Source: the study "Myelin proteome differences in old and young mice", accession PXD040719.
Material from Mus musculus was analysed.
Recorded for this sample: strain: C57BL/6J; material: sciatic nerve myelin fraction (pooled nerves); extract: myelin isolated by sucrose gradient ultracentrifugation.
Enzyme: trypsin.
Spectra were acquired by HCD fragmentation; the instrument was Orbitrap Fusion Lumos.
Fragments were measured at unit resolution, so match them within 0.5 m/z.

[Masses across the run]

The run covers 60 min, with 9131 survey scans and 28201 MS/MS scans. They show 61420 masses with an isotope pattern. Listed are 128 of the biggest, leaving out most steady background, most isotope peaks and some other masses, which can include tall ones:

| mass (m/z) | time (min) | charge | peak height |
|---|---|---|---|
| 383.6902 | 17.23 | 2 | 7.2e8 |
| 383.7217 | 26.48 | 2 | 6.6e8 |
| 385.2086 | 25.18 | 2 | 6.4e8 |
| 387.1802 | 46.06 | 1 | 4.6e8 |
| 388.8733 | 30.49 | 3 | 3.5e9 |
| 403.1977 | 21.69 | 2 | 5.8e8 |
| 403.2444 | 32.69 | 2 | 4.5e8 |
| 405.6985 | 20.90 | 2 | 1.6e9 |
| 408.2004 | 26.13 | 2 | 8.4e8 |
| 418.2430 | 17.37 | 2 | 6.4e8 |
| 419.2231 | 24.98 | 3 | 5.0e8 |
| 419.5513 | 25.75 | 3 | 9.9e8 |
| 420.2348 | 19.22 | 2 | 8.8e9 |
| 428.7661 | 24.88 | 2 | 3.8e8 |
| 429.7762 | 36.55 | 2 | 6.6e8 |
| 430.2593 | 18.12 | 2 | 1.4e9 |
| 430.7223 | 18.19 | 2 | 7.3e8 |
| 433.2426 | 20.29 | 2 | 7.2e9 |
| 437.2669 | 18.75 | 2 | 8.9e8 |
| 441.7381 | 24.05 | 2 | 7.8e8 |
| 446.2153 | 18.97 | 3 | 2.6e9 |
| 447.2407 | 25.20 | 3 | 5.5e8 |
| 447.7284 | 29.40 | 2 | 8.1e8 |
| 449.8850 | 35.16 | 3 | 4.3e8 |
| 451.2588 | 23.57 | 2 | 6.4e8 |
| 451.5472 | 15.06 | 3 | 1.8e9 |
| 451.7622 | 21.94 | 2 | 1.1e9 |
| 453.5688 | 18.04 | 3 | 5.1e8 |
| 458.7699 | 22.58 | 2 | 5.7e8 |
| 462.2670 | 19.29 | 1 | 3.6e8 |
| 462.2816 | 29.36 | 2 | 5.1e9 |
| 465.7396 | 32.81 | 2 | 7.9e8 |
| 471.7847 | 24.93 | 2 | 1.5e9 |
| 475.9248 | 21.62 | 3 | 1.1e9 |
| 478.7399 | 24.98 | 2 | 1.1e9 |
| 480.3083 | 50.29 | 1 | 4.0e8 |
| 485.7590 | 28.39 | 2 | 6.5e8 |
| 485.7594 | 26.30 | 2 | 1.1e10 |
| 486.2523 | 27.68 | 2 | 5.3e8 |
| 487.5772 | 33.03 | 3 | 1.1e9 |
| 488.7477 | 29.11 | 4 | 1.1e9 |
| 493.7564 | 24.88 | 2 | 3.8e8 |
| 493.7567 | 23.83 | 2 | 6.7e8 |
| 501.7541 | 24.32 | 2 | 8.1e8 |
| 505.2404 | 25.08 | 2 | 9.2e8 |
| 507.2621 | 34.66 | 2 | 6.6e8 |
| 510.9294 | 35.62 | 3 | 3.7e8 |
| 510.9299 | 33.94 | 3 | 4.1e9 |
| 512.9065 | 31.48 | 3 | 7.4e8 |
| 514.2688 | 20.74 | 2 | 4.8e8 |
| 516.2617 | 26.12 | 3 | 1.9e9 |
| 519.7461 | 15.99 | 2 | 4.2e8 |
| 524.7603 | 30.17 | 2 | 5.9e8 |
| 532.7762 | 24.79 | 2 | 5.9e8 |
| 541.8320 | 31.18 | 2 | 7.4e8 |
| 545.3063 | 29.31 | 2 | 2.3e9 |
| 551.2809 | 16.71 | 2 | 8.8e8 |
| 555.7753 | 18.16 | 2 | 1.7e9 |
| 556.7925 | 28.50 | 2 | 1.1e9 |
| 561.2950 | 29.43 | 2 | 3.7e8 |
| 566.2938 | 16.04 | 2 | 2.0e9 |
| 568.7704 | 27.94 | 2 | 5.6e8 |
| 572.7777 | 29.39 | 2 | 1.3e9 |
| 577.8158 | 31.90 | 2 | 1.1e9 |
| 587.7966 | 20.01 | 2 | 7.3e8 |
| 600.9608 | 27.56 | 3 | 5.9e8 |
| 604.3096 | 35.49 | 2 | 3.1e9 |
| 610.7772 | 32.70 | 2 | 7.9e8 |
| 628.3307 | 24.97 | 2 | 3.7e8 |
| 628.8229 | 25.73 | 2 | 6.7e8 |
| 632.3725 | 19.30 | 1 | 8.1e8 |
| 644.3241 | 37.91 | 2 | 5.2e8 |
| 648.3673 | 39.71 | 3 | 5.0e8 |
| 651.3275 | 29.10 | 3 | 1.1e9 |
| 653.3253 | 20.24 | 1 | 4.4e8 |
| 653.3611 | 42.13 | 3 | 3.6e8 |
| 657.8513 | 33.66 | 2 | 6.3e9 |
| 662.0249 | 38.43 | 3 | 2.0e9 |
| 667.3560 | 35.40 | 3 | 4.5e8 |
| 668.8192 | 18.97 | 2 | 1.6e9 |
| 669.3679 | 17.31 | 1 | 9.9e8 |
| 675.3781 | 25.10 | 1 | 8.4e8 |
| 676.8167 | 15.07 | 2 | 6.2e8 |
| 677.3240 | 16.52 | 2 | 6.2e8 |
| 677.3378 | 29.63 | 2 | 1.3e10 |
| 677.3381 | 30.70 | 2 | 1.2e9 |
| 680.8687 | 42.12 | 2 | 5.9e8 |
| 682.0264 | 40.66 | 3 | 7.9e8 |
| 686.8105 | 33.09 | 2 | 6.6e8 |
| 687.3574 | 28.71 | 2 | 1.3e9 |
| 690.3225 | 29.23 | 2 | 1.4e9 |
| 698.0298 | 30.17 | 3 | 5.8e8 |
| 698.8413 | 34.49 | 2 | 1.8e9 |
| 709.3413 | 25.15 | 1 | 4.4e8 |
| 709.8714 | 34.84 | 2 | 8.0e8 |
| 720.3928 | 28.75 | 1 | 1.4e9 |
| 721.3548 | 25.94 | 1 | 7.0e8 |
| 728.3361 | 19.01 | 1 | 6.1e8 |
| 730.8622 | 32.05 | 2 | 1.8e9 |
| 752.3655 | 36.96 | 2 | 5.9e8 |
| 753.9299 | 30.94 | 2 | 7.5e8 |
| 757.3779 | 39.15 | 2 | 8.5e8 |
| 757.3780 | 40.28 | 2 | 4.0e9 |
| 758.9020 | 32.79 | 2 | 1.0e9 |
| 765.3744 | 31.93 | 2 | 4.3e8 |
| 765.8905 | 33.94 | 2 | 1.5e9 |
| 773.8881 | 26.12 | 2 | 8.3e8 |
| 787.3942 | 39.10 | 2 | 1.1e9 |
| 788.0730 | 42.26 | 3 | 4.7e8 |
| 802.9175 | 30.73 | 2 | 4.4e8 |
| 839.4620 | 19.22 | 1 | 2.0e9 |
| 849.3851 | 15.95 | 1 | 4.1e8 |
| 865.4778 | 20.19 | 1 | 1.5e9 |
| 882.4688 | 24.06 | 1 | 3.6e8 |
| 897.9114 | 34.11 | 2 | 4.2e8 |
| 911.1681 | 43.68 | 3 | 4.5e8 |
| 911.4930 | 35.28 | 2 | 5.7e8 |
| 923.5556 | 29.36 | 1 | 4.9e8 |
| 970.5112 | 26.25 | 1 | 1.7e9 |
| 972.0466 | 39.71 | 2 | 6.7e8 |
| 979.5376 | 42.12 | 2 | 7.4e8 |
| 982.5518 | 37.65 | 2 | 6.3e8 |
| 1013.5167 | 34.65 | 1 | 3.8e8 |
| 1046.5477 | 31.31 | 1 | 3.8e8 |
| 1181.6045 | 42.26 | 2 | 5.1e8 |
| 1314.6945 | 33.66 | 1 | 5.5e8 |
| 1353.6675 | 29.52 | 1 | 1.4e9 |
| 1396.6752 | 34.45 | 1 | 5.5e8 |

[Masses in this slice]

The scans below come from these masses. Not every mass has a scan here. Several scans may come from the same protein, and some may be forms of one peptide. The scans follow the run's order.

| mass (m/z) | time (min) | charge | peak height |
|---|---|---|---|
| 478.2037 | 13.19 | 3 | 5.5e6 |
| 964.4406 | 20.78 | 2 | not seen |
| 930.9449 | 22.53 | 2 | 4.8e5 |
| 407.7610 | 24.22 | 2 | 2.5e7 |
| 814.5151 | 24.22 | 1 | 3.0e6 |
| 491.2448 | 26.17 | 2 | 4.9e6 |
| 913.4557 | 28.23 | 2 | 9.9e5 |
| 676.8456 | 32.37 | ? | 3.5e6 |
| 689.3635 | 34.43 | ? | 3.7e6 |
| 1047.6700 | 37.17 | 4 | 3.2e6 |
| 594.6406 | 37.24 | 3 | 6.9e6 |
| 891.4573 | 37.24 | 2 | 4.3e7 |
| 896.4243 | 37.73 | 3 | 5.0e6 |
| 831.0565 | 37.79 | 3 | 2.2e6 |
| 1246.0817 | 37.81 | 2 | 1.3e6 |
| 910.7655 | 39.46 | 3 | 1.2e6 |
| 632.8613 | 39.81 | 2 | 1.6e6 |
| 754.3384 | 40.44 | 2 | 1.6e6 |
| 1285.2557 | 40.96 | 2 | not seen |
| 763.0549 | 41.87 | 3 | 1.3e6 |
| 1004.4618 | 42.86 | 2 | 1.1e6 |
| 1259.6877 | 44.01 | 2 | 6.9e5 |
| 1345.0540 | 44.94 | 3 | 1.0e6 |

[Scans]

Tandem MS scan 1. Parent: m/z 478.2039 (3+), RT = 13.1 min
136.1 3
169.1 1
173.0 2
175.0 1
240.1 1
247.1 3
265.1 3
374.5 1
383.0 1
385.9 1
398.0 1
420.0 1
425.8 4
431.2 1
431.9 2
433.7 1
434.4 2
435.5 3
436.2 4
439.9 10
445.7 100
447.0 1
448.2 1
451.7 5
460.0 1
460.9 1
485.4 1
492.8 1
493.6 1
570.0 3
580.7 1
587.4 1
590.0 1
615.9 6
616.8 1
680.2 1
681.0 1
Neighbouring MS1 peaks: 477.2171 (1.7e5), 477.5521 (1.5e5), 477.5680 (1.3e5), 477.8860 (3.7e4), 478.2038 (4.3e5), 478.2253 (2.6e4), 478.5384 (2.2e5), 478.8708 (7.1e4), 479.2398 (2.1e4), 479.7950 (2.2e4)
Interpreted peaks: none
Sequences that fit: not identified

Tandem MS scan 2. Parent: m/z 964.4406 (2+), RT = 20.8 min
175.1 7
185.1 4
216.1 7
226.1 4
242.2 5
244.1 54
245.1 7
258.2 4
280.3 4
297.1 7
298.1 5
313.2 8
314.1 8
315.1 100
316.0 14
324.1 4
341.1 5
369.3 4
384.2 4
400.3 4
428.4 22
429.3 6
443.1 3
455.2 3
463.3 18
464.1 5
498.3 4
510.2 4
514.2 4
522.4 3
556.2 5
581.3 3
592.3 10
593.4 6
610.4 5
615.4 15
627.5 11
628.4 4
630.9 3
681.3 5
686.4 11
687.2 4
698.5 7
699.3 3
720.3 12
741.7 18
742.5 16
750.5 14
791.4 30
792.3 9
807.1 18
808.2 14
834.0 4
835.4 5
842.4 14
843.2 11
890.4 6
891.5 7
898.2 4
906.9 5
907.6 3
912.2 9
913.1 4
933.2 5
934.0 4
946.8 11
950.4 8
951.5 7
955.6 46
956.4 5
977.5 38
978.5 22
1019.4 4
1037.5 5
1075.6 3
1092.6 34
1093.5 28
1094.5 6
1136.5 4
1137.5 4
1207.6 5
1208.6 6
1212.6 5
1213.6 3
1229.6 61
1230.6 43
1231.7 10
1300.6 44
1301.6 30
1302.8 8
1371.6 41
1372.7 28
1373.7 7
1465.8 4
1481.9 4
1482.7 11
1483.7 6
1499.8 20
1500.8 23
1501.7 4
Interpreted peaks:
175.1,y(1)
216.1,a(2)
226.1,b(2)-H2O
244.1,b(2)
297.1,b(3)-H2O
315.1,b(3)
400.3,a(4)
428.4,b(4)
429.3,b(4) isotope
463.3,y(4)
464.1,y(4) isotope
556.2,b(5)
592.3,y(5)
610.4,b(6)-NH3
615.4,y(11)++
627.5,b(6)
628.4,b(6) isotope
681.3,b(7)-NH3
686.4,y(13)++
698.5,b(7)
699.3,b(7) isotope
720.3,y(6)
750.5,y(14)++
791.4,y(7)
792.3,y(7) isotope
807.1,y(15)++
835.4,b(8)
842.4,y(16)++
890.4,y(8)
950.4,b(9)
977.5,y(9)
978.5,y(9) isotope
1019.4,b(10)-H2O
1037.5,b(10)
1092.6,y(10)
1093.5,y(10) isotope
1136.5,b(11)
1207.6,b(12)
1212.6,y(11)-NH3
1213.6,y(11)-NH3 isotope
1229.6,y(11)
1230.6,y(11) isotope
1300.6,y(12)
1301.6,y(12) isotope
1371.6,y(13)
1372.7,y(13) isotope
1482.7,y(14)-NH3
1483.7,y(14)-NH3 isotope
1499.8,y(14)
1500.8,y(14) isotope
Sequences that fit: {"NEAIQAAHDSVAQEGQCR as its M+1 isotope": "near certain"}
Protein: Ubiquitin carboxyl-terminal hydrolase isozyme L1 (Uchl1, Q9R0P9)

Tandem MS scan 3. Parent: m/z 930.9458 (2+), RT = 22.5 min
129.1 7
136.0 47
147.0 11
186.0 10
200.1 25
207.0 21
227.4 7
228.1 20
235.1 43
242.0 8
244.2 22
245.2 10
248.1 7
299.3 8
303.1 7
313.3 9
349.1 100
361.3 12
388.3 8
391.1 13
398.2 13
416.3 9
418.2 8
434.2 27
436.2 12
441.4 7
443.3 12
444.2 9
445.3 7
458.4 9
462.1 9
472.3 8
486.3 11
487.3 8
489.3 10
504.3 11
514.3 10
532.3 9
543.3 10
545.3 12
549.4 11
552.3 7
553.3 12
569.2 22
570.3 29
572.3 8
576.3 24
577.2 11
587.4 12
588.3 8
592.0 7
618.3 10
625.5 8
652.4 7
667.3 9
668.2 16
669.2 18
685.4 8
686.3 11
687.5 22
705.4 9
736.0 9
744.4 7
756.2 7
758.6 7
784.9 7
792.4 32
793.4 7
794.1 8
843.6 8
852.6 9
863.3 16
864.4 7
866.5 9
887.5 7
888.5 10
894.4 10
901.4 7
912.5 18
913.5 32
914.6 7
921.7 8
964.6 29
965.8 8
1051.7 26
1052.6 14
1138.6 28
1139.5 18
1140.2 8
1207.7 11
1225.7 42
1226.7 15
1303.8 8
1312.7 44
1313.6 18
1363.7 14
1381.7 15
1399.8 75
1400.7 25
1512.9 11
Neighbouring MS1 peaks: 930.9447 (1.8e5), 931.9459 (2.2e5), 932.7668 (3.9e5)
Interpreted peaks:
129.1,y(1)-H2O
147.0,y(1)
207.0,a(2)
235.1,b(2)
248.1,y(2)
349.1,b(3)
361.3,y(3)
434.2,a(4)
462.1,b(4)
472.3,y(4)-NH3
489.3,y(4)
532.3,b(5)-NH3
549.4,b(5)
576.3,y(5)
577.2,y(5) isotope
618.3,b(6)-H2O
687.5,y(6)-H2O
705.4,y(6) or b(7)-H2O
792.4,y(7)
863.3,y(8)
864.4,y(8) isotope
964.6,y(9)
1051.7,y(10)
1052.6,y(10) isotope
1138.6,y(11) or b(12)-H2O
1207.7,y(12)-H2O
1225.7,y(12)
1226.7,y(12) isotope
1312.7,y(13)
1313.6,y(13) isotope
1381.7,y(14)-H2O
1399.8,y(14)
1400.7,y(14) isotope
1512.9,y(15)
Sequences that fit: {"YANLSSSSSTASESQLTK": "near certain"}
Protein: Muscular LMNA-interacting protein (Mlip, Q5FW52)

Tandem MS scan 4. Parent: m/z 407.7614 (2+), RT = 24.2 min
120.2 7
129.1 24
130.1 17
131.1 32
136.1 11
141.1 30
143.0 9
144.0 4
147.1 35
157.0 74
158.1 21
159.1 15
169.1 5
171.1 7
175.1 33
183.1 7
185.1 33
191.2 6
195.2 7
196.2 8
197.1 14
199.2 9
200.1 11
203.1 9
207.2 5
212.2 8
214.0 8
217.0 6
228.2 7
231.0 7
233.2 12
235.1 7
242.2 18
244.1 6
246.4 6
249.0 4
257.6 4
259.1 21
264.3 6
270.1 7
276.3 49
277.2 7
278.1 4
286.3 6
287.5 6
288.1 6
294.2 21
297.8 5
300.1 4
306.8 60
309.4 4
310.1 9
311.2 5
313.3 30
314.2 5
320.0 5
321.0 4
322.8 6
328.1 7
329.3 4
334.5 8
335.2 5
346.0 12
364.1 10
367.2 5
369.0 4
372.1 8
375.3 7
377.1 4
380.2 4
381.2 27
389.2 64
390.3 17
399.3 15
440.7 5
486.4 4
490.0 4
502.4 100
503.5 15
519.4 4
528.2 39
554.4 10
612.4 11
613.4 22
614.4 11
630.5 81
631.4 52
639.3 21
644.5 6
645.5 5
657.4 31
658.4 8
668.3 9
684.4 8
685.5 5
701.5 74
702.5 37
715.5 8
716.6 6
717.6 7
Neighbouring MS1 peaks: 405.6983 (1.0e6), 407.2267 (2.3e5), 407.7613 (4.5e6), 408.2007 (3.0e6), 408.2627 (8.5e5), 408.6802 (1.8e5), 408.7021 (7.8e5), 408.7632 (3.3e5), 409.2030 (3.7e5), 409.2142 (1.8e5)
Interpreted peaks:
157.0,a(2) or y(1)-H2O
175.1,y(1)
185.1,b(2)
276.3,y(2)
313.3,b(3)
389.2,y(3)
390.3,y(3) isotope
502.4,y(4)
503.5,y(4) isotope
612.4,y(5)-H2O or a(6)
613.4,y(5)-NH3
614.4,y(5)-NH3 isotope
630.5,y(5)
701.5,y(6)
702.5,y(6) isotope
Sequences that fit: {"LAQLITR": "very likely"}
Protein: Myosin-4 (Myh4, Q5SX39) (or a close relative)

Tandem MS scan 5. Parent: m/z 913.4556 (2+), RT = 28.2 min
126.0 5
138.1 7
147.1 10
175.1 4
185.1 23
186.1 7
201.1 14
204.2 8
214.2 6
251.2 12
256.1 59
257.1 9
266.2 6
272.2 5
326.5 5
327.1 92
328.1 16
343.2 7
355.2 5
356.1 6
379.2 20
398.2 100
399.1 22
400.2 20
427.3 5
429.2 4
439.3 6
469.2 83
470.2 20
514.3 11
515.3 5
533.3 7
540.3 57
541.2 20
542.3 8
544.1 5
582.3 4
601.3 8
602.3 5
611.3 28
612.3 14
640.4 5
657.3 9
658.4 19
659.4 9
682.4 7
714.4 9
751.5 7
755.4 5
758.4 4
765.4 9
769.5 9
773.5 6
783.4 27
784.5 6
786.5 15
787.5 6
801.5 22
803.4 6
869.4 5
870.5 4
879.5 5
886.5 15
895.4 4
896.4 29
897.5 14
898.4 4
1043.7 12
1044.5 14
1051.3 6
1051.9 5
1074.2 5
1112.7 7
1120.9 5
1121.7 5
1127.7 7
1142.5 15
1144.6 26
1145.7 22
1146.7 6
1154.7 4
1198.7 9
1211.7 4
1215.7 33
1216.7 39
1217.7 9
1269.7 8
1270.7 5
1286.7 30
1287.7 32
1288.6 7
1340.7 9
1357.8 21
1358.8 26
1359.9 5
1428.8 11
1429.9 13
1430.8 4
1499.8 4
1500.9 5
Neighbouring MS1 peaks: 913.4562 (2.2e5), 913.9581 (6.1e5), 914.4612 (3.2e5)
Interpreted peaks:
147.1,y(1)
185.1,b(2)
256.1,b(3)
327.1,b(4)
343.2,y(3)
398.2,b(5)
399.1,b(5) isotope
400.2,y(4)
469.2,b(6)
470.2,b(6) isotope
514.3,y(5)
515.3,y(5) isotope
540.3,b(7)
541.2,b(7) isotope
601.3,y(6)
611.3,b(8)
612.3,b(8) isotope
658.4,y(7)
659.4,y(7) isotope
682.4,b(9)
755.4,a(10)
765.4,b(10)-H2O
769.5,y(8)-NH3
783.4,b(10)
784.5,b(10) isotope
786.5,y(8)
787.5,y(8) isotope
895.4,b(11)-NH3
896.4,y(9)-H2O
1144.6,y(11)
1145.7,y(11) isotope
1215.7,y(12)
1286.7,y(13)
1340.7,y(14)-NH3
1357.8,y(14)
1428.8,y(15)
1499.8,y(16)
Sequences that fit: {"[Acetyl]-AAAAAAAAATEQQGSNGPVK": "near certain"}
Protein: Beta-sarcoglycan (Sgcb, P82349)

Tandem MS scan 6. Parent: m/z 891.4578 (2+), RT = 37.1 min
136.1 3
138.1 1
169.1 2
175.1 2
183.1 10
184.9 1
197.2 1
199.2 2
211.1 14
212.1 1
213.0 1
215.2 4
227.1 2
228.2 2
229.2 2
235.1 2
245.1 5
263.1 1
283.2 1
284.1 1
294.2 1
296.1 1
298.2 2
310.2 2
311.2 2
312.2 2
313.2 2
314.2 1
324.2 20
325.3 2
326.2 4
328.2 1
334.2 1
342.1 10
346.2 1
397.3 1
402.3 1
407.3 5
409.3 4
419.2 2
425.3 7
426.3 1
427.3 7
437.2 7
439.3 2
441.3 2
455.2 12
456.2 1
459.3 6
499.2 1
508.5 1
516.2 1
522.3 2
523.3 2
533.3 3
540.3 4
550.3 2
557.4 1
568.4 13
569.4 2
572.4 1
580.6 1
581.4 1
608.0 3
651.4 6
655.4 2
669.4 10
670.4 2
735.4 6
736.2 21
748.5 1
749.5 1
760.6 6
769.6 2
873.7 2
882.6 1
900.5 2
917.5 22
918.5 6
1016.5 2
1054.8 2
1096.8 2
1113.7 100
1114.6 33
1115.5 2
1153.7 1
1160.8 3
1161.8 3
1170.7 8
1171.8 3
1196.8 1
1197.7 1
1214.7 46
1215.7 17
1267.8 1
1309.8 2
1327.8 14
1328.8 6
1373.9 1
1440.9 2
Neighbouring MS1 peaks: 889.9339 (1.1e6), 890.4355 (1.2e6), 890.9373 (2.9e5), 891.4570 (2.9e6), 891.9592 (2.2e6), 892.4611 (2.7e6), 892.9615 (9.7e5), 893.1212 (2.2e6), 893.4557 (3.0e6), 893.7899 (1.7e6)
Interpreted peaks:
245.1,b(2)
324.2,b(3)-H2O
342.1,b(3)
419.2,y(3)
427.3,a(4)
437.2,b(4)-H2O
455.2,b(4)
456.2,b(4) isotope
459.3,y(8)++
533.3,y(4)
540.3,a(5)
568.4,b(5)
569.4,b(5) isotope
608.0,y(11)++
651.4,b(6)-H2O
655.4,y(12)-H2O++
669.4,b(6)
670.4,b(6) isotope
917.5,y(8)
918.5,y(8) isotope
1016.5,y(9)
1113.7,y(10)
1114.6,y(10) isotope
1214.7,y(11)
1215.7,y(11) isotope
1327.8,y(12)
1328.8,y(12) isotope
1440.9,y(13)
Sequences that fit: {"EDPLLTPVPASENPFR": "near certain"}
Protein: Guanine nucleotide-binding protein G(I)/G(S)/G(O) subunit gamma-2 (Gng2, P63213)

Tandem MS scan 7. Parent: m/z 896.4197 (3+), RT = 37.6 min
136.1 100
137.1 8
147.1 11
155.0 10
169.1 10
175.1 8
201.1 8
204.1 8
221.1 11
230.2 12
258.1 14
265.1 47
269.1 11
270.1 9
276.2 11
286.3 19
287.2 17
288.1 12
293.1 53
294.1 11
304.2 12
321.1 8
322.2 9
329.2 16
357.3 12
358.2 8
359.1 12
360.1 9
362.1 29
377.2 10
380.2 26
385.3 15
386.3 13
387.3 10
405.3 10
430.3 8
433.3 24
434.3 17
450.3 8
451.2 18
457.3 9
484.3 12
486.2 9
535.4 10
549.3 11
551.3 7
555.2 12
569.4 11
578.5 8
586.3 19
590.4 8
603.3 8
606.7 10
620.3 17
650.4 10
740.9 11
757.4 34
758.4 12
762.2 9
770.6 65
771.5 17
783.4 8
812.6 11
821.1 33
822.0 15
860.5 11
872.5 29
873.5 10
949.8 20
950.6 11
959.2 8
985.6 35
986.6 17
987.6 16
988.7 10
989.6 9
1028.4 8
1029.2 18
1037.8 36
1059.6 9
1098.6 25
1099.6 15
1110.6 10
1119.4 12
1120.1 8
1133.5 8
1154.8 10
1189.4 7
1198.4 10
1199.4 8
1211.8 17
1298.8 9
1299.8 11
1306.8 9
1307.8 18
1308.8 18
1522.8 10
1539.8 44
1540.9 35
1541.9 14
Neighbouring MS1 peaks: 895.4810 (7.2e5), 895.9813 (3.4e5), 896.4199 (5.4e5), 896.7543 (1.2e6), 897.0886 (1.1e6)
Interpreted peaks:
136.1,Imm-Y
147.1,y(1)
265.1,a(2)
293.1,b(2)
304.2,y(3)-NH3
321.1,y(3)
380.2,b(3)
433.3,b(4)-H2O
451.2,b(4)
549.3,y(5)
586.3,a(5)
603.3,y(6)-NH3
620.3,y(6)
757.4,y(7)
758.4,y(7) isotope
770.6,y(14)++
821.1,y(15)++
872.5,y(8)
873.5,y(8) isotope
985.6,y(9)
986.6,y(9) isotope
1037.8,y(19)++
1098.6,y(10)
1099.6,y(10) isotope
1119.4,y(20)++
1154.8,y(21)++
1189.4,y(22)-H2O++
1198.4,y(22)++
1211.8,y(11)
1522.8,y(14)-NH3
1539.8,y(14)
1540.9,y(14) isotope
Sequences that fit: {"YESAYGTQFTPCQLLLDHANNSSK": "near certain"}
Protein: Trifunctional enzyme subunit alpha, mitochondrial (Hadha, Q8BMS1)

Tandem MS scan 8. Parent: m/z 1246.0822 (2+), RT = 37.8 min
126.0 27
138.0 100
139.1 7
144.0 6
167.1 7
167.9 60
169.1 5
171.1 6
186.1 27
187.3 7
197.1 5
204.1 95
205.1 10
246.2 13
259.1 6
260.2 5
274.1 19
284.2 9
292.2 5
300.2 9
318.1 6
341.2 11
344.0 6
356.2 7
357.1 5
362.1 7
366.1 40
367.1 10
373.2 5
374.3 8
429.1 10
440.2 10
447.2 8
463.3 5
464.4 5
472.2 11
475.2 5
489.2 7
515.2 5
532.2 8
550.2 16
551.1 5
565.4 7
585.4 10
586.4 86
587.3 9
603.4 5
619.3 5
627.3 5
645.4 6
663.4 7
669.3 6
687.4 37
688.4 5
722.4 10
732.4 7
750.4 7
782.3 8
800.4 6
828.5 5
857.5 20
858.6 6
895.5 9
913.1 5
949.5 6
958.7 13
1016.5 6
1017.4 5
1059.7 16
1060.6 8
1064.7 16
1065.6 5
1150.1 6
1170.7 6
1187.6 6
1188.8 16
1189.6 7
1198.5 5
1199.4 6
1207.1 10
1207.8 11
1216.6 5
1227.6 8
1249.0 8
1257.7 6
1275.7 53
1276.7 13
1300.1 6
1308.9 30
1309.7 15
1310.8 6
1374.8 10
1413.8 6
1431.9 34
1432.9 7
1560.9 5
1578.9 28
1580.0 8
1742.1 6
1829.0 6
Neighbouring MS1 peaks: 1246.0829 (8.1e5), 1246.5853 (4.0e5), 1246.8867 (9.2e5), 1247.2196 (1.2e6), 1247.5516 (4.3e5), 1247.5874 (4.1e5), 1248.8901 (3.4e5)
Interpreted peaks:
171.1,b(2)-H2O
246.2,y(2)
300.2,b(3)-H2O
318.1,b(3)
356.2,y(3)-H2O
374.3,y(3)
429.1,b(4)-H2O
447.2,b(4)
472.2,y(4)-NH3
489.2,y(4)
532.2,b(5)-H2O
550.2,b(5)
551.1,b(5) isotope
586.4,y(5)
587.3,y(5) isotope
645.4,b(6)-H2O
663.4,b(6)
687.4,y(6)
688.4,y(6) isotope
722.4,a(7)
732.4,b(7)-H2O
750.4,b(7)
800.4,y(7)
857.5,y(8)
858.6,y(8) isotope
895.5,b(8)-H2O
958.7,y(9)
1059.7,y(10)
1170.7,y(11)-H2O
1188.8,y(11)
1189.6,y(11) isotope
1198.5,b(11)-H2O
1216.6,b(11)
1257.7,y(12)-H2O
1275.7,y(12)
1276.7,y(12) isotope
1374.8,y(13)
1413.8,y(14)-H2O
1431.9,y(14)
1432.9,y(14) isotope
1560.9,y(15)-H2O
1578.9,y(15)
1580.0,y(15) isotope
1829.0,y(17)
Sequences that fit: {"STEECLSYFGVSETTGLTPDQVK": "near certain"}
Protein: Sarcoplasmic/endoplasmic reticulum calcium ATPase 1 (Atp2a1, Q8R429)

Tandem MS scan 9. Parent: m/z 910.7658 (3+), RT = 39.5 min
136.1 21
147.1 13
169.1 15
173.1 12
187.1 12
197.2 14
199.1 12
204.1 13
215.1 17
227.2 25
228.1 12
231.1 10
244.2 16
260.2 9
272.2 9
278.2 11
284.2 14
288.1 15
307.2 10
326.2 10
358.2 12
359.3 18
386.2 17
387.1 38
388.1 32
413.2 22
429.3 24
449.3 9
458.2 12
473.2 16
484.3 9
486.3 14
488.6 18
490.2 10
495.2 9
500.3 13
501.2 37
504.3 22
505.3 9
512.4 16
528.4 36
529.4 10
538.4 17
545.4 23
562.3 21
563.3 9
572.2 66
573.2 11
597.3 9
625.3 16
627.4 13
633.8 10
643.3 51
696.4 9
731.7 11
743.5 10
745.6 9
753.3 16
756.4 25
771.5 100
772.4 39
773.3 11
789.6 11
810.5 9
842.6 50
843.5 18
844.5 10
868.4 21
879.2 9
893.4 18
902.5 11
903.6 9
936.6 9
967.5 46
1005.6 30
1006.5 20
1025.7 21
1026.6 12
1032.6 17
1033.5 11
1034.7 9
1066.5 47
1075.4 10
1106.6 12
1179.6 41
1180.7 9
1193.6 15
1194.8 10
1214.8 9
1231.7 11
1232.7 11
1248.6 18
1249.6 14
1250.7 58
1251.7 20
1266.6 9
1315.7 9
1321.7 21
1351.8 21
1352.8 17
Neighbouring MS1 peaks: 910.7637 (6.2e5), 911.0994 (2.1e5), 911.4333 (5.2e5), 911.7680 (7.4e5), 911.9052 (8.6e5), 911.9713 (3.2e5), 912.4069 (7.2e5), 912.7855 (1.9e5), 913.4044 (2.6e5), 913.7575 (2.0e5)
Interpreted peaks:
136.1,Imm-Y
147.1,y(1)
197.2,b(2)-H2O
215.1,b(2)
244.2,a(3)
260.2,y(2)
272.2,b(3)
359.3,y(3) or a(4)
387.1,b(4)
486.3,b(5)
528.4,y(5)-NH3
529.4,y(5)-NH3 isotope
545.4,y(5)
771.5,y(7)
772.4,y(7) isotope
842.6,y(8)
843.5,y(8) isotope
1005.6,y(9)
1006.5,y(9) isotope
1106.6,y(10)
1179.6,b(11)
1180.7,b(11) isotope
1193.6,y(11)
1194.8,y(11) isotope
1232.7,y(12)-H2O
1248.6,b(12)-H2O
1250.7,y(12)
1251.7,y(12) isotope
1266.6,b(12)
1351.8,y(13)
1352.8,y(13) isotope
Sequences that fit: {"VDGDVCSLNEFSITGSTYAPEGEVLK": "near certain"}
Protein: Sarcoplasmic/endoplasmic reticulum calcium ATPase 1 (Atp2a1, Q8R429)

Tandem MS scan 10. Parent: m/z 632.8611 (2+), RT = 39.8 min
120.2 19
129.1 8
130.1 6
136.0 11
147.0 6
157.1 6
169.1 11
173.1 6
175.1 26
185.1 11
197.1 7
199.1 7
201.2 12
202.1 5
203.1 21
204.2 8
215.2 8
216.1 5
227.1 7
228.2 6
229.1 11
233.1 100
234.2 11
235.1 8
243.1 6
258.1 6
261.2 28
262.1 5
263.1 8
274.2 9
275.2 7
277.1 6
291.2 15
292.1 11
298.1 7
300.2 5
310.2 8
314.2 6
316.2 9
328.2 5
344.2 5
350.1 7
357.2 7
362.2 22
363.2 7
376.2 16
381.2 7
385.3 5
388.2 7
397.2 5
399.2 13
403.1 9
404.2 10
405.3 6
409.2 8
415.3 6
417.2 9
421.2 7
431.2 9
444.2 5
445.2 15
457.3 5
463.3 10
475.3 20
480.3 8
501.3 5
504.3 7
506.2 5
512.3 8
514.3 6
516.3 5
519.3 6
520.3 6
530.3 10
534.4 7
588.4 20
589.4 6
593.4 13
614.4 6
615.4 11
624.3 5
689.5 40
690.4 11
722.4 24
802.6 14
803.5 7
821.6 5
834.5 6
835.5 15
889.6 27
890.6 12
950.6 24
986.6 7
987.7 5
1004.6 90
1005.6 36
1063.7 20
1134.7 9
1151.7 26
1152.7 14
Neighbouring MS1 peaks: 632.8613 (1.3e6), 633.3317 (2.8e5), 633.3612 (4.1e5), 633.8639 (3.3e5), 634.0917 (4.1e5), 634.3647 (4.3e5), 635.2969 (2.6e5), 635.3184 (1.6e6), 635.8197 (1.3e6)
Interpreted peaks:
120.2,Imm-F
129.1,y(1)-H2O
147.0,y(1)
204.2,y(2)
233.1,a(2)
243.1,b(2)-H2O
261.2,b(2)
274.2,y(3)-NH3
291.2,y(3)
344.2,y(4)-H2O
362.2,y(4)
363.2,y(4) isotope
376.2,b(3)
445.2,b(4)-H2O
457.3,y(5)-H2O
463.3,b(4)
475.3,y(5)
588.4,y(6)
589.4,y(6) isotope
689.5,y(7)
690.4,y(7) isotope
802.6,y(8)
803.5,y(8) isotope
889.6,y(9)
890.6,y(9) isotope
986.6,y(10)-H2O
987.7,y(10)-H2O isotope
1004.6,y(10)
1005.6,y(10) isotope
1151.7,y(11)
1152.7,y(11) isotope
Sequences that fit: {"LFDSLTLLASGK": "near certain"}
Protein: Broad substrate specificity ATP-binding cassette transporter ABCG2 (Abcg2, Q7TMS5)

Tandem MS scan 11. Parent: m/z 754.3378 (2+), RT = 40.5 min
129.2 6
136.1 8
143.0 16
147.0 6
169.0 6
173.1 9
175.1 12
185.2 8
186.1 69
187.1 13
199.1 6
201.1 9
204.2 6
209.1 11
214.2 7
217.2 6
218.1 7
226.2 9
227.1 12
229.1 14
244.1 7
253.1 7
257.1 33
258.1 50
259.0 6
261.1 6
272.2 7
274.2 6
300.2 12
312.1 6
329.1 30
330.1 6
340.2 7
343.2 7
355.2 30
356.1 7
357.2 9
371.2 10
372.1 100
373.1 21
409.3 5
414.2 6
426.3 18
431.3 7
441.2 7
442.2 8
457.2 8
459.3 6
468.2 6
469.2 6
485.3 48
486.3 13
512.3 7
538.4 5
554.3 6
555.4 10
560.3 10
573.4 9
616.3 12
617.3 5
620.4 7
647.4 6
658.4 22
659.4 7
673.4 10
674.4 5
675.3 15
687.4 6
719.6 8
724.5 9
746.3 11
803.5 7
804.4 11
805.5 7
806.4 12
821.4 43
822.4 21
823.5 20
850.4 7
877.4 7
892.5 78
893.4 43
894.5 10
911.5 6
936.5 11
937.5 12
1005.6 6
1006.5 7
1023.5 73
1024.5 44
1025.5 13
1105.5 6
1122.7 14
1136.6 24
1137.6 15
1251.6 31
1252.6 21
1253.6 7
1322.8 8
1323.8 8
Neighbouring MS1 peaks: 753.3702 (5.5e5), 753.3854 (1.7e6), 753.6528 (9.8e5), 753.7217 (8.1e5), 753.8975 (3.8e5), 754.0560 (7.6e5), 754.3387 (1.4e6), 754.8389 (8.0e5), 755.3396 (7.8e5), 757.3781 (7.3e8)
Interpreted peaks:
129.2,y(1)-H2O
136.1,Imm-Y
147.0,y(1)
186.1,b(2)
201.1,y(2)-NH3
218.1,y(2)
229.1,a(3)
257.1,b(3)
355.2,y(3)
356.1,y(3) isotope
372.1,b(4)
373.1,b(4) isotope
409.3,y(4)-NH3
426.3,y(4)
457.2,a(5)
485.3,b(5)
486.3,b(5) isotope
512.3,y(9)++
538.4,y(5)-NH3
555.4,y(5)
616.3,b(6)
617.3,b(6) isotope
658.4,y(6)
687.4,b(7)
803.5,y(7)-H2O
804.4,y(7)-NH3
805.5,y(7)-NH3 isotope
821.4,y(7)
822.4,y(7) isotope
850.4,b(8)
892.5,y(8)
893.4,y(8) isotope
1006.5,y(9)-NH3
1023.5,y(9)
1024.5,y(9) isotope
1136.6,y(10)
1137.6,y(10) isotope
1251.6,y(11)
1252.6,y(11) isotope
Sequences that fit: {"[Carbamyl]-AAADLMAYCEAHAK": "very likely"}
Protein: Guanine nucleotide-binding protein G(I)/G(S)/G(O) subunit gamma-2 (Gng2, P63213)

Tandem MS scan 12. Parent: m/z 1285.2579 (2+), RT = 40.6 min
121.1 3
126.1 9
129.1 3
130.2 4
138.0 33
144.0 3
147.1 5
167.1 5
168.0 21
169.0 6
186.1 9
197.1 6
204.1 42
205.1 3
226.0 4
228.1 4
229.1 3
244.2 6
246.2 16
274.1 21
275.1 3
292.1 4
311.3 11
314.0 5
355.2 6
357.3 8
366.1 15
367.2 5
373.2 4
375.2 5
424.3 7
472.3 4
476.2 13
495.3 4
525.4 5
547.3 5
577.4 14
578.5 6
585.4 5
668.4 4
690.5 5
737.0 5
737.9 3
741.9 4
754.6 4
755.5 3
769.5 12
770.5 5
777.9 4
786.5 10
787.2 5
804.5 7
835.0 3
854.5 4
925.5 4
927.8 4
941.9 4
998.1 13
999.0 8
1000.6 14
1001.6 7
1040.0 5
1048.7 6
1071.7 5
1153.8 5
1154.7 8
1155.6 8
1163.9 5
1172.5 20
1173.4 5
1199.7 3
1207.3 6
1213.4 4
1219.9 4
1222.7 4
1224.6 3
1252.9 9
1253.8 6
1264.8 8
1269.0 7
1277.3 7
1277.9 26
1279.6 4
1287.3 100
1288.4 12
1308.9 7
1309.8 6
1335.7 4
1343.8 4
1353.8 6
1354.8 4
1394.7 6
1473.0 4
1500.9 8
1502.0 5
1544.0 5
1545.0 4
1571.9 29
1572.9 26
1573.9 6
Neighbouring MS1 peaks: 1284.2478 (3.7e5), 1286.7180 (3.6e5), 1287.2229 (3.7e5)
Interpreted peaks: none
Sequences that fit: no peptide assigned

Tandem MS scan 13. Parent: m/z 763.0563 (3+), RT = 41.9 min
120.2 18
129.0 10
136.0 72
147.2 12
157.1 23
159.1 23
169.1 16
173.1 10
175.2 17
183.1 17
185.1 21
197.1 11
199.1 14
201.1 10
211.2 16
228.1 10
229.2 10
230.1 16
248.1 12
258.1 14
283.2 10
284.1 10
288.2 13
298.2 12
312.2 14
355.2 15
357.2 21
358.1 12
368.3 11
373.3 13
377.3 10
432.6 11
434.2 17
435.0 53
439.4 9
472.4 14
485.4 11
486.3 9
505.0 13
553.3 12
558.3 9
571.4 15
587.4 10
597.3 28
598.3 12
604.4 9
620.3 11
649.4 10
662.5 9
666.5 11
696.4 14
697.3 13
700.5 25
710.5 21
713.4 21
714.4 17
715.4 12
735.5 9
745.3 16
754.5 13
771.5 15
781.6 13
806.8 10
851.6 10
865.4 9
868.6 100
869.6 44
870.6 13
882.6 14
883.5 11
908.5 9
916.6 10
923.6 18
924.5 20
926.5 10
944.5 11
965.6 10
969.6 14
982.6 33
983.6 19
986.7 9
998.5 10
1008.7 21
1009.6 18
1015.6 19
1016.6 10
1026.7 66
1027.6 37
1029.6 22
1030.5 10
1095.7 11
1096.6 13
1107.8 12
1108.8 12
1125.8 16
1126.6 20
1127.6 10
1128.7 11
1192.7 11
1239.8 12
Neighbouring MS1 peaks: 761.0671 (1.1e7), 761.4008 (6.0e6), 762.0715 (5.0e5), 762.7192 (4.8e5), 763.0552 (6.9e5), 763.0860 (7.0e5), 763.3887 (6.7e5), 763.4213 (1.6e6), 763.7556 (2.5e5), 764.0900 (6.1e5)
Interpreted peaks:
120.2,Imm-F
136.0,Imm-Y
147.2,y(1)
377.3,y(3)
434.2,y(4)
435.0,y(8)++
439.4,b(4)
553.3,b(5)
597.3,y(5)
598.3,y(5) isotope
649.4,b(6)-NH3
666.5,b(6)
710.5,y(6) or b(12)++
735.5,b(7)-H2O
781.6,y(7)
868.6,y(8)
869.6,y(8) isotope
882.6,b(8)
965.6,y(9)-NH3
982.6,y(9)
983.6,y(9) isotope
1029.6,b(9)
1030.5,b(9) isotope
1095.7,y(10) or y(19)++
1192.7,b(10)
Sequences that fit: {"PVIENLSEFYINSAIYGETK": "near certain"}
Protein: Broad substrate specificity ATP-binding cassette transporter ABCG2 (Abcg2, Q7TMS5)

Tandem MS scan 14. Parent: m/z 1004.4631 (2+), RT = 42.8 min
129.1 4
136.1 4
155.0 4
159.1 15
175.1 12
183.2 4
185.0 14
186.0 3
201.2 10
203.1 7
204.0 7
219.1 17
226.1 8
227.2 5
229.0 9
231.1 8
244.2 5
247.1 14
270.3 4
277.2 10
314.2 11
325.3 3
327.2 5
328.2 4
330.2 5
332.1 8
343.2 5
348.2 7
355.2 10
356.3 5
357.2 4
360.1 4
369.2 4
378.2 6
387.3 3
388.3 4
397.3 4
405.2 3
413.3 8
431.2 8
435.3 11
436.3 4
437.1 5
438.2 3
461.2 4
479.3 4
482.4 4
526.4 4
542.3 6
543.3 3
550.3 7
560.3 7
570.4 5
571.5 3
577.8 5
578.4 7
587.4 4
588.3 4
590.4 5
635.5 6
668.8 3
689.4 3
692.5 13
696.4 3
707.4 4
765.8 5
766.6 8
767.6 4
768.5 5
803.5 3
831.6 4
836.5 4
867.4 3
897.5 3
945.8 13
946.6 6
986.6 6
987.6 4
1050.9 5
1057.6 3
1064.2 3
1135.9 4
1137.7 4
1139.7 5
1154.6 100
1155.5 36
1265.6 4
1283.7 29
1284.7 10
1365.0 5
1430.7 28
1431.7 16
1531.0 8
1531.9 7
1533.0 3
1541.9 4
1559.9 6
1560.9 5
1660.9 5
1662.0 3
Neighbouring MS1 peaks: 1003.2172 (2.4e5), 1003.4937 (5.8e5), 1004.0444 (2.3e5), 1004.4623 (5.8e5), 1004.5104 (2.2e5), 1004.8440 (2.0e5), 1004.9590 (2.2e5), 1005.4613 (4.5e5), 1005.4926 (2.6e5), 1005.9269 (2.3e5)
Interpreted peaks:
175.1,y(1)
219.1,a(2)
229.0,b(2)-H2O
247.1,b(2)
270.3,y(2)-H2O
330.2,b(3)-H2O
348.2,b(3)
431.2,b(4)-H2O
435.3,y(3)
436.3,y(3) isotope
560.3,b(5)-H2O
578.4,b(5)
692.5,y(6)
707.4,b(6)-H2O
836.5,b(7)-H2O
1057.6,y(9)
1154.6,y(10)
1155.5,y(10) isotope
1265.6,y(11)-H2O
1283.7,y(11)
1284.7,y(11) isotope
1430.7,y(12)
1431.7,y(12) isotope
1660.9,y(14)
1662.0,y(14) isotope
Sequences that fit: {"FVTTEFEPCFDAADFIR": "near certain"}
Protein: Glycine amidinotransferase, mitochondrial (Gatm, Q9D964)

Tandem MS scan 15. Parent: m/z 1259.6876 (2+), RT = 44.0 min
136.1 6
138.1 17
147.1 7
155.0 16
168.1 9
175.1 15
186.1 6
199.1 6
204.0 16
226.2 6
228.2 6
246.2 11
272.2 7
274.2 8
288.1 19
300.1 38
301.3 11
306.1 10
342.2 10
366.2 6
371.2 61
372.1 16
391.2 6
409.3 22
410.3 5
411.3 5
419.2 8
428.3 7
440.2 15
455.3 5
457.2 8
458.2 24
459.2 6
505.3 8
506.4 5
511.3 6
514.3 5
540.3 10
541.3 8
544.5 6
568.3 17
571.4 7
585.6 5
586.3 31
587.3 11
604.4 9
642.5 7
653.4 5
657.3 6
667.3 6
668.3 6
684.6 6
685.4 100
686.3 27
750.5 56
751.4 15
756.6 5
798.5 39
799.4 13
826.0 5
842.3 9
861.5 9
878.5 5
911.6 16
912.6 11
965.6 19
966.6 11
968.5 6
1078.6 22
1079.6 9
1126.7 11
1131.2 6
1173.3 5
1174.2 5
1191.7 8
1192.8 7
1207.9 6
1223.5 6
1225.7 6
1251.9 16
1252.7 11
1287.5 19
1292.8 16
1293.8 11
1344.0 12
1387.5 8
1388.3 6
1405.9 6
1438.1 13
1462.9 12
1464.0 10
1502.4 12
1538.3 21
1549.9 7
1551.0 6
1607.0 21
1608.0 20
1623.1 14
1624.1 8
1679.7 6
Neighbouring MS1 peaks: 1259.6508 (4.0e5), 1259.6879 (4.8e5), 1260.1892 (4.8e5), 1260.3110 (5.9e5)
Interpreted peaks:
136.1,Imm-Y
147.1,y(1)
228.2,y(2)-H2O
246.2,y(2)
409.3,y(3)
410.3,y(3) isotope
459.2,b(5)
540.3,y(4)
587.3,b(6)
653.4,y(5)
686.3,b(7)
750.5,y(6)
751.4,y(6) isotope
799.4,b(8)
861.5,y(7)-NH3
878.5,y(7)
912.6,b(9)
965.6,y(8)
966.6,y(8) isotope
1078.6,y(9)
1079.6,y(9) isotope
1191.7,y(10)
1192.8,y(10) isotope
1292.8,y(11)
1293.8,y(11) isotope
1405.9,y(12)
1462.9,y(13)
1464.0,y(13) isotope
1549.9,y(14)
1551.0,y(14) isotope
1607.0,y(15)
1608.0,y(15) isotope
Sequences that fit: {"[Carbamyl]-ADAASQVLLGSGLTILSQPLMYVK": "very likely"}
Protein: Mitochondrial carrier homolog 2 (Mtch2, Q791V5)

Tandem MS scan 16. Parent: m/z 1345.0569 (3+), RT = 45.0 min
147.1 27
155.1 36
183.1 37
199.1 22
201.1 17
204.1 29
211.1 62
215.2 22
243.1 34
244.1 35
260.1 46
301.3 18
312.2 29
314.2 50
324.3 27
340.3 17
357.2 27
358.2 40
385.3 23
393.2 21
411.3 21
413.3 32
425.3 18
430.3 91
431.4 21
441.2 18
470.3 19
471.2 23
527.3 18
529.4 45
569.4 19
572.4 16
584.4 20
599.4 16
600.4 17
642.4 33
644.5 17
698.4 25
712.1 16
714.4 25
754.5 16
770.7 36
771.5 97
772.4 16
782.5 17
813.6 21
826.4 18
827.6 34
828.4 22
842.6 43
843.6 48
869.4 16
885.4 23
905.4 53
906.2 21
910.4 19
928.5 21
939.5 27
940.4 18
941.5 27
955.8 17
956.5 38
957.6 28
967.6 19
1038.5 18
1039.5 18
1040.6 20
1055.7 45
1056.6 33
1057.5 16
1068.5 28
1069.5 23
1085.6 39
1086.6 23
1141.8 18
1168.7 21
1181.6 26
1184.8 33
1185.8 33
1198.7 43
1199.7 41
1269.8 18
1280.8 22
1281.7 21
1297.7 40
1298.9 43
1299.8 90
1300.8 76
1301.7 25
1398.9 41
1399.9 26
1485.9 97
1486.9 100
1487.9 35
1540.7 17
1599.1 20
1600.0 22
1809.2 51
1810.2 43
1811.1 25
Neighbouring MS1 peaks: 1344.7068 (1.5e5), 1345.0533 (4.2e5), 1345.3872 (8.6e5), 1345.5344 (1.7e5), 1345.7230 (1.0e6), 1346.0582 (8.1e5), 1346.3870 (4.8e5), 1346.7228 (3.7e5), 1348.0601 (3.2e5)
Interpreted peaks:
147.1,y(1)
215.2,a(2)
243.1,b(2)
260.1,y(2)
314.2,b(3)
385.3,a(4)
413.3,b(4)
430.3,y(4)
431.4,y(4) isotope
529.4,y(5)
642.4,y(6)
754.5,y(7)-NH3
771.5,y(7)
772.4,y(7) isotope
826.4,b(8)-NH3
842.6,y(8)
843.6,b(8)
928.5,a(9)
939.5,b(9)-NH3
940.4,b(9)-NH3 isotope
941.5,y(9)
955.8,y(18)++
956.5,b(9)
957.6,b(9) isotope
1055.7,y(10)
1056.6,y(10) isotope
1068.5,b(10)-NH3
1069.5,b(10)-NH3 isotope
1085.6,b(10)
1086.6,b(10) isotope
1181.6,b(11)-NH3
1184.8,y(11)
1198.7,b(11)
1199.7,b(11) isotope
1280.8,b(12)-NH3
1297.7,b(12)
1299.8,y(12)
1300.8,y(12) isotope
1398.9,y(13)
1399.9,y(13) isotope
1485.9,y(14)
1486.9,y(14) isotope
1540.7,b(14)
1599.1,y(15)
1600.0,y(15) isotope
1809.2,y(17)
1810.2,y(17) isotope
Sequences that fit: {"LEAVSDNNLELVNEILEDITPLISVDENVAELVGILK": "near certain"}
Protein: Protein PALS2 (Pals2, Q9JLB0)

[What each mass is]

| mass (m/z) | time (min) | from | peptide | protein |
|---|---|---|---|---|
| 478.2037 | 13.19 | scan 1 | unlabelled | - |
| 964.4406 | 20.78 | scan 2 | NEAIQAAHDSVAQEGQCR as its M+1 isotope | Uchl1 |
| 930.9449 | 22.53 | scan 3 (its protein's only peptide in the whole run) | YANLSSSSSTASESQLTK | Mlip (rests on one peptide) |
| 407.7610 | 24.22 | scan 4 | LAQLITR | Myh4 (or a close relative) |
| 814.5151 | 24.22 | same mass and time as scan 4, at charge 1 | LAQLITR | Myh4 (or a close relative) |
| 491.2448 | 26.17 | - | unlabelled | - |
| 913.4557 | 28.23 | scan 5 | [Acetyl]-AAAAAAAAATEQQGSNGPVK | Sgcb |
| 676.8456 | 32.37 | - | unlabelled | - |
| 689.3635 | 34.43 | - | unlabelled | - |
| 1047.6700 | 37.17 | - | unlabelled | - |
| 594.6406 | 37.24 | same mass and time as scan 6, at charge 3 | EDPLLTPVPASENPFR | Gng2 |
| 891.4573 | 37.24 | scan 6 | EDPLLTPVPASENPFR | Gng2 |
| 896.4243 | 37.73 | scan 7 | YESAYGTQFTPCQLLLDHANNSSK | Hadha |
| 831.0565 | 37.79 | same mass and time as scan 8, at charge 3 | STEECLSYFGVSETTGLTPDQVK | Atp2a1 |
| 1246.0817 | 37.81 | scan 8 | STEECLSYFGVSETTGLTPDQVK | Atp2a1 |
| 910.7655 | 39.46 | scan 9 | VDGDVCSLNEFSITGSTYAPEGEVLK | Atp2a1 |
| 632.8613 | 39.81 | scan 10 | LFDSLTLLASGK | Abcg2 |
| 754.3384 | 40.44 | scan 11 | [Carbamyl]-AAADLMAYCEAHAK | Gng2 |
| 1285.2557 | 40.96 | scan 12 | unlabelled | - |
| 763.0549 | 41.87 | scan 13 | PVIENLSEFYINSAIYGETK | Abcg2 |
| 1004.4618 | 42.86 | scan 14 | FVTTEFEPCFDAADFIR | Gatm |
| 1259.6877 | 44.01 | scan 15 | [Carbamyl]-ADAASQVLLGSGLTILSQPLMYVK | Mtch2 |
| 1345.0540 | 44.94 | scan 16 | LEAVSDNNLELVNEILEDITPLISVDENVAELVGILK | Pals2 |

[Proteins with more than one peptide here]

- Scans 6 and 11: 2 peptides of Guanine nucleotide-binding protein G(I)/G(S)/G(O) subunit gamma-2 (Gng2, P63213). These scans cover residues 33-62 of its 71 residues.
- Scans 8 and 9: 2 peptides of Sarcoplasmic/endoplasmic reticulum calcium ATPase 1 (Atp2a1, Q8R429). These scans cover residues 8-30 and 372-397 of its 994 residues.
- Scans 10 and 13: 2 peptides of Broad substrate specificity ATP-binding cassette transporter ABCG2 (Abcg2, Q7TMS5). These scans cover residues 251-262 and 327-346 of its 657 residues.